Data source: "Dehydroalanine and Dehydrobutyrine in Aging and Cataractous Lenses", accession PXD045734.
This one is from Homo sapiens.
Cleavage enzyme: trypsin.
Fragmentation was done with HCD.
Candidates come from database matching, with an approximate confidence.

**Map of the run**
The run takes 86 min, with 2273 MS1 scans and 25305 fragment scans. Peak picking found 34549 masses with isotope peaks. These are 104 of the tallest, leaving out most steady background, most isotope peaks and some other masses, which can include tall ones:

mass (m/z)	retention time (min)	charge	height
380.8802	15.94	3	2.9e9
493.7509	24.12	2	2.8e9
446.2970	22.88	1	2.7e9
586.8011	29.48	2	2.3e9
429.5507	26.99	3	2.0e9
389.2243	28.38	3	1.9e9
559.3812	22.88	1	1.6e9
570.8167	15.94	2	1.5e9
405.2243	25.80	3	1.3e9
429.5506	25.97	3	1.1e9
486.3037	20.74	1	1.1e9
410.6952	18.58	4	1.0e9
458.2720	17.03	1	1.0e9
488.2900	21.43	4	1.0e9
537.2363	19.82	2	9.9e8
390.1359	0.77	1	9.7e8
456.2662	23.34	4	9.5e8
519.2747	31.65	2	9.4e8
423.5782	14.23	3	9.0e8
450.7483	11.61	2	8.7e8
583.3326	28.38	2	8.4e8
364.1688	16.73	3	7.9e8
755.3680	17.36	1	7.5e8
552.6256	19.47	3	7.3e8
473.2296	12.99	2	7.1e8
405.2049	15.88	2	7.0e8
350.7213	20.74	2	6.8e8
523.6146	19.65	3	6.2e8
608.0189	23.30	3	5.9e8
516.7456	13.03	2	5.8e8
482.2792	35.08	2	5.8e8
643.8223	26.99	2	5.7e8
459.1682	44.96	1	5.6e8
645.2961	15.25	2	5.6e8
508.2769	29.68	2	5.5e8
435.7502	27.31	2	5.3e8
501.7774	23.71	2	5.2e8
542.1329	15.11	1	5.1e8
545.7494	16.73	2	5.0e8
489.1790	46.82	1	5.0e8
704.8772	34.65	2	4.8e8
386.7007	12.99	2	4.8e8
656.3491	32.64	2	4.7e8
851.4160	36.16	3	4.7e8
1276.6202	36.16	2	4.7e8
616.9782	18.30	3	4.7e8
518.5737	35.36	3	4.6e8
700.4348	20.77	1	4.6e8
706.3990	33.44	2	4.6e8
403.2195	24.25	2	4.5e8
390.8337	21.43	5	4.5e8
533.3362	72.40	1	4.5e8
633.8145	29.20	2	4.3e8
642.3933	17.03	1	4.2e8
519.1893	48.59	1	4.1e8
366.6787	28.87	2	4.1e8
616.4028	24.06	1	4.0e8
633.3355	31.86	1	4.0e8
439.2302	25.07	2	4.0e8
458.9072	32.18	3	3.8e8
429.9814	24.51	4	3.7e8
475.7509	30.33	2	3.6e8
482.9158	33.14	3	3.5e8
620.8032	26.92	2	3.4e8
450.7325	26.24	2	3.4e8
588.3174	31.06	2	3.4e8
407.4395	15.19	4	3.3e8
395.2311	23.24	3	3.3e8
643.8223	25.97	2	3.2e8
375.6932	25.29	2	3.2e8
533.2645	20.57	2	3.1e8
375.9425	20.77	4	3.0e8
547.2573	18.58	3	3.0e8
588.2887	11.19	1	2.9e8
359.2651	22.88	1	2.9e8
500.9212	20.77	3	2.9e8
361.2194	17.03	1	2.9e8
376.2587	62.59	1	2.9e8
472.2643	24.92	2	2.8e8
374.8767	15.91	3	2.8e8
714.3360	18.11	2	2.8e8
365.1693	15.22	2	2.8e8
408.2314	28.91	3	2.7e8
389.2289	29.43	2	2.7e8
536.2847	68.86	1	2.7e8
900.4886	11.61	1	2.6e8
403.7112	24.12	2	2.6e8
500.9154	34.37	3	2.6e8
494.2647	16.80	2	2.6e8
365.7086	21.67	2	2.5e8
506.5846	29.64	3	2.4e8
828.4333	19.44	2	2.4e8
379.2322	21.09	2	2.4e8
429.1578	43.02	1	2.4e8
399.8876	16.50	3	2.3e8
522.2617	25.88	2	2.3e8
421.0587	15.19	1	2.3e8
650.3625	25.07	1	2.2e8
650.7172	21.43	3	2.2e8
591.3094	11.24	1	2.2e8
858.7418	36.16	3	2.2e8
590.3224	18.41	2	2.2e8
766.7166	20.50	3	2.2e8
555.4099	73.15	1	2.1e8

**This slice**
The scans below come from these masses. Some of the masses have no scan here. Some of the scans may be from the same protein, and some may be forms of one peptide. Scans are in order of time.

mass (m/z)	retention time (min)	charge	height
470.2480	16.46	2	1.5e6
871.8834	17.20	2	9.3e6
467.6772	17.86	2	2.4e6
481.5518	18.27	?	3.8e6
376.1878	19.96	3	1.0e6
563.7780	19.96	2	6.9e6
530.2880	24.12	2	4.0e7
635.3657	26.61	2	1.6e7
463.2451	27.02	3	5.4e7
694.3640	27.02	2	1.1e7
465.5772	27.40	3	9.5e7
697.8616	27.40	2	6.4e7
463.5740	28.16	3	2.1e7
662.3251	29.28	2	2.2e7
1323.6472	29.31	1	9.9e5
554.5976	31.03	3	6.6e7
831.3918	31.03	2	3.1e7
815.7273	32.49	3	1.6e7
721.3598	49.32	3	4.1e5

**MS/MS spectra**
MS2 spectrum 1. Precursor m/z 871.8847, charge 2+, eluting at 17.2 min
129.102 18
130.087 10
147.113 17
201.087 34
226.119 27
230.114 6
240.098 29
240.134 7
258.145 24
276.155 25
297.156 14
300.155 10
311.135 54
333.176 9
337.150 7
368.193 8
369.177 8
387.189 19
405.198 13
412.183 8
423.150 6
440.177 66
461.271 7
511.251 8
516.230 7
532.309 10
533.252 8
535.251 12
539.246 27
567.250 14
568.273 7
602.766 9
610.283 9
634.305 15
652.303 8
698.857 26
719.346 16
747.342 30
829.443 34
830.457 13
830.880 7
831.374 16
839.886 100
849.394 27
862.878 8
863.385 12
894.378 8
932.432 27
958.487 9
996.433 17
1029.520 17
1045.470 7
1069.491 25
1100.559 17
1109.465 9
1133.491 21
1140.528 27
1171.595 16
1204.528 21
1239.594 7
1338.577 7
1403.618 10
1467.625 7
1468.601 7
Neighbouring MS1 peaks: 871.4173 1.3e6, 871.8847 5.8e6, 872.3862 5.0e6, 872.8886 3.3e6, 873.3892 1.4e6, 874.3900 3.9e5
Rank 1: (pyro)-QQAEVAHM(ox)SQTQEEK
Posterior probability: 0.99
Source protein: Phakinin (BFSP2, Q13515)
Fragment matches: 129.102 is y1-H2O, 130.087 is y1-NH3, 147.113 is y1, 201.087 is internal-AE, 230.114 is internal-QT, 240.098 is b2, 258.145 is y2-H2O, 276.155 is y2, 300.155 is internal-AEV, 311.135 is b3, 387.189 is y3-H2O, 405.198 is y3, 412.183 is a4, 423.150 is b4-NH3, 440.177 is b4, 511.251 is a5, 516.230 is y4-NH3, 533.252 is y4, 535.251 is y9-CH4SO²⁺, 539.246 is b5, 567.250 is y9²⁺, 602.766 is y10²⁺, 610.283 is b6, 634.305 is y5, 652.303 is y11²⁺, 719.346 is a7, 747.342 is b7, 839.886 is precursor-CH4SO²⁺, 849.394 is y7, 862.878 is precursor-H2O²⁺, 863.385 is precursor-H2O²⁺ isotope, 894.378 is b8, 932.432 is y8-CH4SO, 996.433 is y8, 1045.470 is b10-CH4SO, 1069.491 is y9-CH4SO, 1109.465 is b10, 1133.491 is y9, 1140.528 is y10-CH4SO, 1204.528 is y10, 1239.594 is y11-CH4SO, 1338.577 is b12, 1403.618 is b13-CH4SO, 1467.625 is b13

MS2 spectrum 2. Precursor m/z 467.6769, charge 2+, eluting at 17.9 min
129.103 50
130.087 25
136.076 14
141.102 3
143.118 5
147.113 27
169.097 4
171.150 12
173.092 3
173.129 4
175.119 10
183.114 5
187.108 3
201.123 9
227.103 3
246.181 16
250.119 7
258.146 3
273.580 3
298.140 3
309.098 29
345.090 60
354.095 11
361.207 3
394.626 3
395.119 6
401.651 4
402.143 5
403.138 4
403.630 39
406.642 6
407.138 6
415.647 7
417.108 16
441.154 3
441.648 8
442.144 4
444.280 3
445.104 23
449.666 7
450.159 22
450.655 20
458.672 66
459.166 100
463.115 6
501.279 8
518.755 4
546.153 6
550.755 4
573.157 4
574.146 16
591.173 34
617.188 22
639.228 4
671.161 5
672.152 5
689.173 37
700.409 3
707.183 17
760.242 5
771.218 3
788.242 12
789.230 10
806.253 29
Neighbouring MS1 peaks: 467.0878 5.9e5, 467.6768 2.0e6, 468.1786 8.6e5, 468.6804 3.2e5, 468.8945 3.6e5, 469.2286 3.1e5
Rank 1: NYEEDVK plus a calcium ion in place of two protons (+37.947 Da), site not determined
Posterior probability: 0.90
Source protein: Phakinin (BFSP2, Q13515)
Fragment matches: 129.103 is y1-H2O, 130.087 is y1-NH3, 136.076 is Y immonium, 147.113 is y1, 246.181 is y2, 250.119 is a2, 361.207 is y3, 401.651 is y6-H2O²⁺, 402.143 is y6-NH3²⁺, 417.108 is a3, 445.104 is b3, 458.672 is precursor-H2O²⁺, 459.166 is precursor-NH3²⁺, 546.153 is a4, 574.146 is b4, 639.228 is y5-H2O, 671.161 is b5-H2O, 672.152 is b5-NH3, 689.173 is b5, 760.242 is a6, 771.218 is b6-NH3, 788.242 is b6

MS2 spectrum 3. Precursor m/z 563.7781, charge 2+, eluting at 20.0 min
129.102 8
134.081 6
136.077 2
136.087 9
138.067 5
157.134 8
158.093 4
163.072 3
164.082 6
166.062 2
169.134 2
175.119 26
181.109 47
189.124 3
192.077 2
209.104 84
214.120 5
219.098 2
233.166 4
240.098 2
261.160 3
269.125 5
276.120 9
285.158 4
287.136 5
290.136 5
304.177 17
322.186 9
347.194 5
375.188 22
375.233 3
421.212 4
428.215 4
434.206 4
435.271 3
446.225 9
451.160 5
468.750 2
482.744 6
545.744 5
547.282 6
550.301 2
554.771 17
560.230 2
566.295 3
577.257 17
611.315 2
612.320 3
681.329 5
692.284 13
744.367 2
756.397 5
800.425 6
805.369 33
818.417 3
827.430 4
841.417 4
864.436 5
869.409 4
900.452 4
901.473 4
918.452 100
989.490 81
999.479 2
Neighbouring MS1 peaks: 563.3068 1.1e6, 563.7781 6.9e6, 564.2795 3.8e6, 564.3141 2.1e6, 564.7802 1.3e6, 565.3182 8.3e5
Rank 1: HALLDREESG
Posterior probability: 0.99
Source protein: Phakinin (BFSP2, Q13515)
Fragment matches: 163.072 is y2, 181.109 is a2, 209.104 is b2, 304.177 is b3-H2O, 322.186 is b3, 435.271 is b4, 482.744 is b8²⁺, 550.301 is b5, 554.771 is precursor-H2O²⁺, 560.230 is y5-NH3, 577.257 is y5, 692.284 is y6, 805.369 is y7, 818.417 is b7-NH3, 918.452 is y8, 989.490 is y9

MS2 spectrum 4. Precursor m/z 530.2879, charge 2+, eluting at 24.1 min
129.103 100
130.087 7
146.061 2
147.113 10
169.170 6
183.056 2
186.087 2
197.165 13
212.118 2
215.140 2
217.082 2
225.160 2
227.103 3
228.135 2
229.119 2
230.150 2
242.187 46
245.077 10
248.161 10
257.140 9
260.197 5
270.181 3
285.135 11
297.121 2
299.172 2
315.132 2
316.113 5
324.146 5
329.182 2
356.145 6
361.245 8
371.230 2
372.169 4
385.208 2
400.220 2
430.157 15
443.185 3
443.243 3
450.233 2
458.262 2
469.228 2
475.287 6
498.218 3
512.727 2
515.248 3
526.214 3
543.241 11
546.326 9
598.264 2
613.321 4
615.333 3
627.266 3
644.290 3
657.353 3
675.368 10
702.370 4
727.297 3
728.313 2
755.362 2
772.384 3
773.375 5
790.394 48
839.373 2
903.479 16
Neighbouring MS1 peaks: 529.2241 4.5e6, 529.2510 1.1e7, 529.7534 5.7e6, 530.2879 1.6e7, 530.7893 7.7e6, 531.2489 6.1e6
Rank 1: (cam)-VIDEANLTK
Posterior probability: 0.85
Source protein: Phakinin (BFSP2, Q13515)
Fragment matches: 129.103 is a1, 130.087 is y1-NH3, 147.113 is y1, 186.087 is internal-AN, 215.140 is internal-LT, 217.082 is internal-DE-CO, 228.135 is internal-NL, 229.119 is internal-ID, 230.150 is y2-H2O, 242.187 is a2, 245.077 is internal-DE, 248.161 is y2, 270.181 is b2, 297.121 is internal-EAN-H2O, 299.172 is internal-ANL, 315.132 is internal-EAN, 316.113 is internal-DEA, 329.182 is y6-H2O²⁺, 361.245 is y3, 385.208 is b3, 400.220 is internal-ANLT, 430.157 is internal-DEAN, 458.262 is y4-NH3, 475.287 is y4, 546.326 is y5, 657.353 is y6-H2O, 675.368 is y6, 772.384 is y7-H2O, 773.375 is y7-NH3, 790.394 is y7, 903.479 is y8

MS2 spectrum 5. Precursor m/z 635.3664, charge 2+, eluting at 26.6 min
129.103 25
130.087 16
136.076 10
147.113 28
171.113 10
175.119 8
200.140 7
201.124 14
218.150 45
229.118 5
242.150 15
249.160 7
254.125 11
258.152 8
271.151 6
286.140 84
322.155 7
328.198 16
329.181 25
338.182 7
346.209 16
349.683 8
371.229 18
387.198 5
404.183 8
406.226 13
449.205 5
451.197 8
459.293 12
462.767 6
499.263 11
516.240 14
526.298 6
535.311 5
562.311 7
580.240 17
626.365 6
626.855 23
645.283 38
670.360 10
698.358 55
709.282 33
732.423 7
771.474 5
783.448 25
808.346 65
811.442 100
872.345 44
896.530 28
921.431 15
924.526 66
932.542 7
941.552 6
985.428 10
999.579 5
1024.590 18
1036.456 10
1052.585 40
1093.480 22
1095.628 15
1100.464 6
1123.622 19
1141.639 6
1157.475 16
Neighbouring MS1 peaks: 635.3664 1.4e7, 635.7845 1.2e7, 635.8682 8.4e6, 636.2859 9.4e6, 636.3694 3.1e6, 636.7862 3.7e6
Rank 1: NRVEAGALLQAK
Posterior probability: 0.99
Source protein: Phakinin (BFSP2, Q13515)
Fragment matches: 129.103 is y1-H2O, 130.087 is y1-NH3, 147.113 is y1, 200.140 is y2-H2O, 201.124 is y2-NH3, 218.150 is y2, 229.118 is internal-VE, 242.150 is internal-LQ, 254.125 is b2-NH3, 271.151 is b2, 328.198 is y3-H2O, 329.181 is y3-NH3, 346.209 is y3, 349.683 is b7²⁺, 406.226 is b8²⁺, 459.293 is y4, 462.767 is b9²⁺, 499.263 is b4, 562.311 is b11²⁺, 626.365 is precursor-H2O²⁺, 626.855 is precursor-NH3²⁺, 670.360 is a7, 698.358 is b7, 771.474 is y8, 783.448 is a8, 811.442 is b8, 896.530 is a9, 924.526 is b9, 999.579 is y10, 1024.590 is a10, 1052.585 is b10, 1095.628 is a11, 1123.622 is b11
Probably co-isolated: LGDLYEEEM(ox)R (2+), giving 171.113 is b2, 175.119 is y1, 286.140 is b3, 322.155 is y2, 451.197 is y3, 580.240 is y4, 709.282 is y5, 872.345 is y6, 985.428 is y7, 1100.464 is y8, 1157.475 is y9

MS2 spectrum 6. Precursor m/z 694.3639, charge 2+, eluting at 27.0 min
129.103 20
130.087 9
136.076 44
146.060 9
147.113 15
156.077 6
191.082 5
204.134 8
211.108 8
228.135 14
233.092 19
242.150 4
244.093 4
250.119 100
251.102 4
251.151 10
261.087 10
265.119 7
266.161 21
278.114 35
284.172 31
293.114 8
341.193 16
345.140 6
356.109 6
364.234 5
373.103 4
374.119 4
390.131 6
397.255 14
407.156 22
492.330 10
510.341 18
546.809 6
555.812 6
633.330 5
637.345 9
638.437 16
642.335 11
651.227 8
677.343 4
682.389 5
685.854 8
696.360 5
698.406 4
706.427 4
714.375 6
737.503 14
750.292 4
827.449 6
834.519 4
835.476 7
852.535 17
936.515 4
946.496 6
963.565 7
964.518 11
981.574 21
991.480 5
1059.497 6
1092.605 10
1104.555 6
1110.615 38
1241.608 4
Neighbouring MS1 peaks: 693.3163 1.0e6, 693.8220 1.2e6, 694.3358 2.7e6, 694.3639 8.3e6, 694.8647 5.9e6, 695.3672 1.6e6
Rank 1: NYEEDVKLLHK
Posterior probability: 0.99
Source protein: Phakinin (BFSP2, Q13515)
Fragment matches: 129.103 is y1-H2O, 130.087 is y1-NH3, 136.076 is Y immonium, 147.113 is y1, 250.119 is a2, 251.151 is internal-LH, 261.087 is b2-NH3, 265.119 is internal-YE-CO, 266.161 is y2-H2O, 278.114 is b2, 284.172 is y2, 293.114 is internal-YE, 356.109 is internal-EED-H2O, 364.234 is internal-LLH, 374.119 is internal-EED, 390.131 is b3-NH3, 397.255 is y3, 407.156 is b3, 492.330 is y4-H2O, 510.341 is y4, 546.809 is y9-H2O²⁺, 555.812 is y9²⁺, 637.345 is y10²⁺, 638.437 is y5, 651.227 is b5, 685.854 is precursor-NH3²⁺, 737.503 is y6, 750.292 is b6, 834.519 is y7-H2O, 852.535 is y7, 963.565 is y8-H2O, 981.574 is y8, 991.480 is b8, 1092.605 is y9-H2O, 1104.555 is b9, 1110.615 is y9, 1241.608 is b10

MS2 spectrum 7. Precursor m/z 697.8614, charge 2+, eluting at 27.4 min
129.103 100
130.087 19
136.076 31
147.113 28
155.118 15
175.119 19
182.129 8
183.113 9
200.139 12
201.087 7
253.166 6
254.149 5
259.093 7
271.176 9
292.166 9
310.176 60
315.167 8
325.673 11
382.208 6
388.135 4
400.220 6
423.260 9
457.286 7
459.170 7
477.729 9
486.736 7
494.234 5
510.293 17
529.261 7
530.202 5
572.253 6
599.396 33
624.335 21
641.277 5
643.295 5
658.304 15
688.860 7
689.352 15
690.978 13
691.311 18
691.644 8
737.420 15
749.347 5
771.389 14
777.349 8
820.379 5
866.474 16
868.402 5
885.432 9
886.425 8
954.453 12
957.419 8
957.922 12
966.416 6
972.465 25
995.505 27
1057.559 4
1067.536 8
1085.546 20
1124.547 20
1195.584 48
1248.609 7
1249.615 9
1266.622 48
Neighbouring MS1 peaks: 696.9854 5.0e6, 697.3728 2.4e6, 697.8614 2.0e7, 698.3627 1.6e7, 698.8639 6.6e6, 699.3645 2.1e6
Rank 1: KAAEEEINSLYK
Posterior probability: 0.99
Source protein: Phakinin (BFSP2, Q13515)
Fragment matches: 129.103 is y1-H2O, 130.087 is y1-NH3, 136.076 is Y immonium, 147.113 is y1, 182.129 is b2-H2O, 183.113 is b2-NH3, 200.139 is b2, 201.087 is internal-AE, 253.166 is b3-H2O, 254.149 is b3-NH3, 259.093 is internal-EE, 271.176 is b3, 292.166 is y2-H2O, 310.176 is y2, 315.167 is internal-INS, 382.208 is b4-H2O, 388.135 is internal-EEE, 400.220 is b4, 423.260 is y3, 459.170 is internal-AEEE, 477.729 is b9-H2O²⁺, 486.736 is b9²⁺, 510.293 is y4, 529.261 is b5, 624.335 is y5, 641.277 is b6-NH3, 658.304 is b6, 688.860 is precursor-H2O²⁺, 689.352 is precursor-NH3²⁺, 737.420 is y6, 771.389 is b7, 868.402 is b8-NH3, 885.432 is b8, 954.453 is b9-H2O, 972.465 is b9, 995.505 is y8, 1057.559 is a10, 1067.536 is b10-H2O, 1085.546 is b10, 1124.547 is y9, 1195.584 is y10, 1248.609 is b11, 1249.615 is b11 isotope, 1266.622 is y11

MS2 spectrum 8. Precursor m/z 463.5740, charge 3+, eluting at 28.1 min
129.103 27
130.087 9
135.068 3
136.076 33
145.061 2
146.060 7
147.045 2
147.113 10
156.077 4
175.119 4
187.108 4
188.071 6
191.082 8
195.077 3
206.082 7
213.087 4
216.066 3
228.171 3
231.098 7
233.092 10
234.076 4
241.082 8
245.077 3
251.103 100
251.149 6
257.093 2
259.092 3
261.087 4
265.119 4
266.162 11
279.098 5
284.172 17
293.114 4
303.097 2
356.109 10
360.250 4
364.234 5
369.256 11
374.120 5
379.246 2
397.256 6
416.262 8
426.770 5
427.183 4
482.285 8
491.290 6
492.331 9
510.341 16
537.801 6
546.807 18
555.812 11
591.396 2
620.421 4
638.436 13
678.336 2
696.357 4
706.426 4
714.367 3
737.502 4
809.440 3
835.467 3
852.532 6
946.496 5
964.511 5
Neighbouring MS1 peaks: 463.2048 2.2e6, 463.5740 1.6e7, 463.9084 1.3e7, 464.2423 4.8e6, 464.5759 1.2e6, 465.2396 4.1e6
Relative to scan 6, the neutral mass is about 0.99 Da heavier. Recurring here: that scan's y1, y2, y3, y4, y5, y6, y7 and y9²⁺. Moved by the same mass: scan 6's b2 to 279.098.
Rank 1: N(deam)YEEDVKLLHK
Posterior probability: 0.98
Source protein: Phakinin (BFSP2, Q13515)
Fragment matches: 129.103 is y1-H2O, 130.087 is y1-NH3, 136.076 is Y immonium, 147.113 is y1, 228.171 is internal-VK, 231.098 is internal-EE-CO, 241.082 is internal-EE-H2O, 245.077 is internal-ED, 251.103 is a2, 251.149 is internal-LH, 259.092 is internal-EE, 261.087 is b2-H2O, 265.119 is internal-YE-CO, 266.162 is y2-H2O, 279.098 is b2, 284.172 is y2, 293.114 is internal-YE, 356.109 is internal-EED-H2O, 364.234 is internal-LLH, 369.256 is y6²⁺, 374.120 is internal-EED, 379.246 is y3-H2O, 397.256 is y3, 426.770 is y7²⁺, 482.285 is y8-H2O²⁺, 491.290 is y8²⁺, 492.331 is y4-H2O, 510.341 is y4, 546.807 is y9-H2O²⁺, 555.812 is y9²⁺, 638.436 is y5, 737.502 is y6, 852.532 is y7

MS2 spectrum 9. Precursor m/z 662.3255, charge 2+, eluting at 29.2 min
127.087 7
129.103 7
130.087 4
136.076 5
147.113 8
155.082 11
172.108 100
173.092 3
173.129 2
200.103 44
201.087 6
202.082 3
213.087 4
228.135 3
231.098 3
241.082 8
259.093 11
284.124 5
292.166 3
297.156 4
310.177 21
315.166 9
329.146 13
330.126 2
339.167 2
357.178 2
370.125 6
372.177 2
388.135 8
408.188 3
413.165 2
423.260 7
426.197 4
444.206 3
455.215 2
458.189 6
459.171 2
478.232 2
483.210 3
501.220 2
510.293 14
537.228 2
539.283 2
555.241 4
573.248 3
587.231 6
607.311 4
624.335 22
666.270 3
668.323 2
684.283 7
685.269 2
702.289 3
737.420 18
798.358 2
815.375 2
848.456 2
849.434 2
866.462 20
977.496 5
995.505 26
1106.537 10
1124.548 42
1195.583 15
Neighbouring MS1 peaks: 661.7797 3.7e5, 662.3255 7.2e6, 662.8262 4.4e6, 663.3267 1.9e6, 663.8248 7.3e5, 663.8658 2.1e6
Compared with scan 7, this peptide measures about 71.07 Da lighter. Shared peaks include that scan's y2, y3, y4, y5, y6, y8, y9 and y10. Shifted by that mass: scan 7's b3 to 200.103 (b2 here), b4 to 329.146 (b3 here), b5 to 458.189 (b4 here), b6 to 587.231 (b5 here).
Rank 1: (cam)-AAEEEINSLYK
Posterior probability: 0.85
Source protein: Phakinin (BFSP2, Q13515)
Fragment matches: 129.103 is y1-H2O, 130.087 is y1-NH3, 136.076 is Y immonium, 147.113 is y1, 172.108 is a2, 173.092 is internal-AE-CO, 200.103 is b2, 201.087 is internal-AE, 202.082 is internal-NS, 228.135 is internal-IN, 231.098 is internal-EE-CO, 241.082 is internal-EE-H2O, 259.093 is internal-EE, 292.166 is y2-H2O, 297.156 is internal-INS-H2O, 310.177 is y2, 315.166 is internal-INS, 329.146 is b3, 339.167 is internal-EIN-H2O, 357.178 is internal-EIN, 370.125 is internal-EEE-H2O, 372.177 is internal-EEI, 388.135 is internal-EEE, 423.260 is y3, 444.206 is internal-EINS, 458.189 is b4, 459.171 is internal-AEEE, 478.232 is internal-NSLY, 501.220 is internal-EEEI, 510.293 is y4, 587.231 is b5, 607.311 is y5-NH3, 624.335 is y5, 737.420 is y6, 848.456 is y7-H2O, 849.434 is y7-NH3, 866.462 is y7, 977.496 is y8-H2O, 995.505 is y8, 1106.537 is y9-H2O, 1124.548 is y9, 1195.583 is y10

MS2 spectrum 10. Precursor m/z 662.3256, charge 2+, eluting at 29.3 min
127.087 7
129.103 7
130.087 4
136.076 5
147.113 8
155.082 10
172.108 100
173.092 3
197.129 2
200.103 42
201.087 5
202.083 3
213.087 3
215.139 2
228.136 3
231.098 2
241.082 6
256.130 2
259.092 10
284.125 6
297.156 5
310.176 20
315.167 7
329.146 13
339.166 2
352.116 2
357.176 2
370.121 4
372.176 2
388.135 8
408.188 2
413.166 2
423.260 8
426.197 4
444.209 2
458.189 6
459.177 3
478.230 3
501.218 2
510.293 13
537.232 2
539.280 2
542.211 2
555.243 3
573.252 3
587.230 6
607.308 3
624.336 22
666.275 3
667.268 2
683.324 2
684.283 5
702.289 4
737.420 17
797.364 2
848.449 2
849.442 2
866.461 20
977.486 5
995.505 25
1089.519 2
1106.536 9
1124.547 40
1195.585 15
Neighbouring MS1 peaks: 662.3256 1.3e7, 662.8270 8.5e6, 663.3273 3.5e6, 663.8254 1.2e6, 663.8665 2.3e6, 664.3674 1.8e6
Same precursor as scan 9 and at about the same time. The peaks in common include scan 9's y3, y4, y5, y6, y7, y8, y9 and y10.
Rank 1: (cam)-AAEEEINSLYK
Posterior probability: 0.85
Source protein: Phakinin (BFSP2, Q13515)
Fragment matches: 129.103 is y1-H2O, 130.087 is y1-NH3, 136.076 is Y immonium, 147.113 is y1, 172.108 is a2, 173.092 is internal-AE-CO, 200.103 is b2, 201.087 is internal-AE, 202.083 is internal-NS, 228.136 is internal-IN, 231.098 is internal-EE-CO, 241.082 is internal-EE-H2O, 259.092 is internal-EE, 297.156 is internal-INS-H2O, 310.176 is y2, 315.167 is internal-INS, 329.146 is b3, 339.166 is internal-EIN-H2O, 357.176 is internal-EIN, 372.176 is internal-EEI, 388.135 is internal-EEE, 423.260 is y3, 444.209 is internal-EINS, 458.189 is b4, 478.230 is internal-NSLY, 501.218 is internal-EEEI, 510.293 is y4, 587.230 is b5, 607.308 is y5-NH3, 624.336 is y5, 737.420 is y6, 848.449 is y7-H2O, 849.442 is y7-NH3, 866.461 is y7, 977.486 is y8-H2O, 995.505 is y8, 1106.536 is y9-H2O, 1124.547 is y9, 1195.585 is y10

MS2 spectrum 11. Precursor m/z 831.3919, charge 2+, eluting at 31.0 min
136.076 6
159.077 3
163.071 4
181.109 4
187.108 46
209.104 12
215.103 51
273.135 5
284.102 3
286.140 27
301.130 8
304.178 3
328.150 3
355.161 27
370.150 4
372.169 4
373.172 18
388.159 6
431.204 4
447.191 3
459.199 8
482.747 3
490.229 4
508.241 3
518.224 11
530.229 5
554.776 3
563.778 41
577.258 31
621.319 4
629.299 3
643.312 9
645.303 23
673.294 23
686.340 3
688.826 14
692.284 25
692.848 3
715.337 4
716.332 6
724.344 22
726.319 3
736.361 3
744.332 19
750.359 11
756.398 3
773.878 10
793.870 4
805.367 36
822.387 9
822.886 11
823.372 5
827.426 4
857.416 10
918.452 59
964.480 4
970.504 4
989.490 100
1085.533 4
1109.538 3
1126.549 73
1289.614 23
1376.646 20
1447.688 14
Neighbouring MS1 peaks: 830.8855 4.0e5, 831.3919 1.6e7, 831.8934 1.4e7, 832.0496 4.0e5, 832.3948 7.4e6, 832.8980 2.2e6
Against scan 3, the neutral mass is about 535.23 Da heavier. The peaks in common include that scan's y2, y5, y6, y7, y8 and y9. Shifted by that mass, divided by the ion's charge: that scan's b2 to 744.332 (b7 here), b3 to 857.416 (b8 here), b4 to 970.504 (b9 here), b5 to 1085.533 (b10 here), b8²⁺ to 750.359 (b13²⁺ here).
Rank 1: DVASYHALLDREESG
Posterior probability: 0.99
Source protein: Phakinin (BFSP2, Q13515)
Fragment matches: 136.076 is Y immonium, 159.077 is internal-AS, 163.071 is y2, 181.109 is internal-HA-CO, 187.108 is a2, 209.104 is internal-HA, 215.103 is b2, 273.135 is internal-YH-CO, 286.140 is b3, 301.130 is internal-YH, 355.161 is b4-H2O, 370.150 is internal-SYH-H2O, 372.169 is internal-YHA, 373.172 is b4, 388.159 is internal-SYH, 459.199 is internal-ASYH, 518.224 is b5-H2O, 554.776 is y10-H2O²⁺, 563.778 is y10²⁺, 577.258 is y5, 621.319 is b11²⁺, 645.303 is y11²⁺, 673.294 is b6, 688.826 is y12²⁺, 692.284 is y6, 715.337 is y13-H2O²⁺, 716.332 is a7, 724.344 is y13²⁺, 726.319 is b7-H2O, 744.332 is b7, 750.359 is b13²⁺, 773.878 is y14²⁺, 793.870 is b14²⁺, 805.367 is y7, 822.387 is precursor-H2O²⁺, 822.886 is precursor-NH3²⁺, 857.416 is b8, 918.452 is y8, 970.504 is b9, 989.490 is y9, 1085.533 is b10, 1126.549 is y10, 1289.614 is y11, 1376.646 is y12, 1447.688 is y13

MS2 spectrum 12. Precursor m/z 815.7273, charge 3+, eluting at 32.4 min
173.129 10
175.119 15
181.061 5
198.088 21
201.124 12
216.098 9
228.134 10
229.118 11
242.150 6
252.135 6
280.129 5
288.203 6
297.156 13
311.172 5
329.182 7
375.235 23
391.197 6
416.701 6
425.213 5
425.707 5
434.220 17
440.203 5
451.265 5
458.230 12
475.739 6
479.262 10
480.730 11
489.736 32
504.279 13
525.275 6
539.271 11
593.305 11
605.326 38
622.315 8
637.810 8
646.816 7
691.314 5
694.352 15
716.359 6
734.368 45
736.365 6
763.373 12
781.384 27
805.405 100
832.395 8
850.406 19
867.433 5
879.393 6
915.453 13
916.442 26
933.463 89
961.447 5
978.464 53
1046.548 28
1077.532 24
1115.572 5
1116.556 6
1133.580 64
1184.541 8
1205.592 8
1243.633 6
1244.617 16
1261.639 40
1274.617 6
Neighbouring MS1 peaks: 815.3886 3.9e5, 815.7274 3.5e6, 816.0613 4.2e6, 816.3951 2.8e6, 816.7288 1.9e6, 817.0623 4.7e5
Rank 1: no reliable match

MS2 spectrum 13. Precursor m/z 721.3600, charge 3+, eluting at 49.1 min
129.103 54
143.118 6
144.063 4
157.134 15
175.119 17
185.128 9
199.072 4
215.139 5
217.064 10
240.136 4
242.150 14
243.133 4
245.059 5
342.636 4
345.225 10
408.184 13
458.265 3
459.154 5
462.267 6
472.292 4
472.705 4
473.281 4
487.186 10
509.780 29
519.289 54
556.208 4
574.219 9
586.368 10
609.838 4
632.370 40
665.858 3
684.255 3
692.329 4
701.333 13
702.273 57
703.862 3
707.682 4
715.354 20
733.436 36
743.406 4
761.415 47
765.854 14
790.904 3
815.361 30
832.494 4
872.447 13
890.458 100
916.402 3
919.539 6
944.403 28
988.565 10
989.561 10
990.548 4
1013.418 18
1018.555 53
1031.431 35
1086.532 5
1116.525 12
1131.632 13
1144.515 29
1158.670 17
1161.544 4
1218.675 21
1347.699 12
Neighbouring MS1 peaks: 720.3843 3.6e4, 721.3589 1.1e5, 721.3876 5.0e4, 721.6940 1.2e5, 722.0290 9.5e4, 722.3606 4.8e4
Rank 1: M(ox)D(-h2o)LESQIESLKEELGSLSR
Posterior probability: 0.80
Alternatives: M(ox)DLE(-h2o)SQIESLKEELGSLSR (prob. 0.05)
Source protein: Phakinin (BFSP2, Q13515)
Fragment matches (first sequence): 175.119 is y1, 215.139 is internal-LE-CO, 217.064 is a2, 242.150 is internal-QI, 243.133 is internal-LE, 245.059 is b2, 462.267 is y4, 487.186 is b4, 509.780 is y9²⁺, 519.289 is y5, 556.208 is b5-H2O, 574.219 is b5, 609.838 is y11²⁺, 632.370 is y6, 692.329 is b12-H2O²⁺, 701.333 is b12²⁺, 702.273 is b6, 715.354 is precursor-H2O³⁺, 743.406 is y7-H2O, 761.415 is y7, 765.854 is b13²⁺, 815.361 is b7, 872.447 is y8-H2O, 890.458 is y8, 916.402 is a8, 944.403 is b8, 1013.418 is b9-H2O, 1018.555 is y9, 1031.431 is b9, 1116.525 is a10, 1131.632 is y10, 1144.515 is b10, 1218.675 is y11

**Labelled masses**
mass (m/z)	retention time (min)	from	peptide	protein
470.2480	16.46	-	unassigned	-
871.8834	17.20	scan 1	(pyro)-QQAEVAHM(ox)SQTQEEK	BFSP2
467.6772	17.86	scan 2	NYEEDVK and a calcium ion in place of two protons (+37.947 Da), position not fixed by the fragments	BFSP2
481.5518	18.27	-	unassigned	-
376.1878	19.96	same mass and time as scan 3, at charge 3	HALLDREESG	BFSP2
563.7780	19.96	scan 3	HALLDREESG	BFSP2
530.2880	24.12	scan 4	(cam)-VIDEANLTK	BFSP2
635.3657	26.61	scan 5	NRVEAGALLQAK	BFSP2
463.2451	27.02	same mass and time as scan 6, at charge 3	NYEEDVKLLHK	BFSP2
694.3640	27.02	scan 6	NYEEDVKLLHK	BFSP2
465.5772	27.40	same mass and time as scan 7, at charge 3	KAAEEEINSLYK	BFSP2
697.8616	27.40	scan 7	KAAEEEINSLYK	BFSP2
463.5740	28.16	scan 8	N(deam)YEEDVKLLHK	BFSP2
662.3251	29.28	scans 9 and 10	(cam)-AAEEEINSLYK	BFSP2
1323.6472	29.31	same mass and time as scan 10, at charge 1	(cam)-AAEEEINSLYK	BFSP2
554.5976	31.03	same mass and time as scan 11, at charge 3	DVASYHALLDREESG	BFSP2
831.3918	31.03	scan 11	DVASYHALLDREESG	BFSP2
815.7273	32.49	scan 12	unassigned	-
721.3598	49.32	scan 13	M(ox)D(-h2o)LESQIESLKEELGSLSR (site uncertain)	BFSP2

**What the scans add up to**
- Scans 1, 2, 3, 4, 5, 6, 7, 8, 9, 10, 11 and 13: 10 peptides of Phakinin (BFSP2, Q13515). These scans cover residues 200-250, 286-312 and 401-415 of its 415 residues.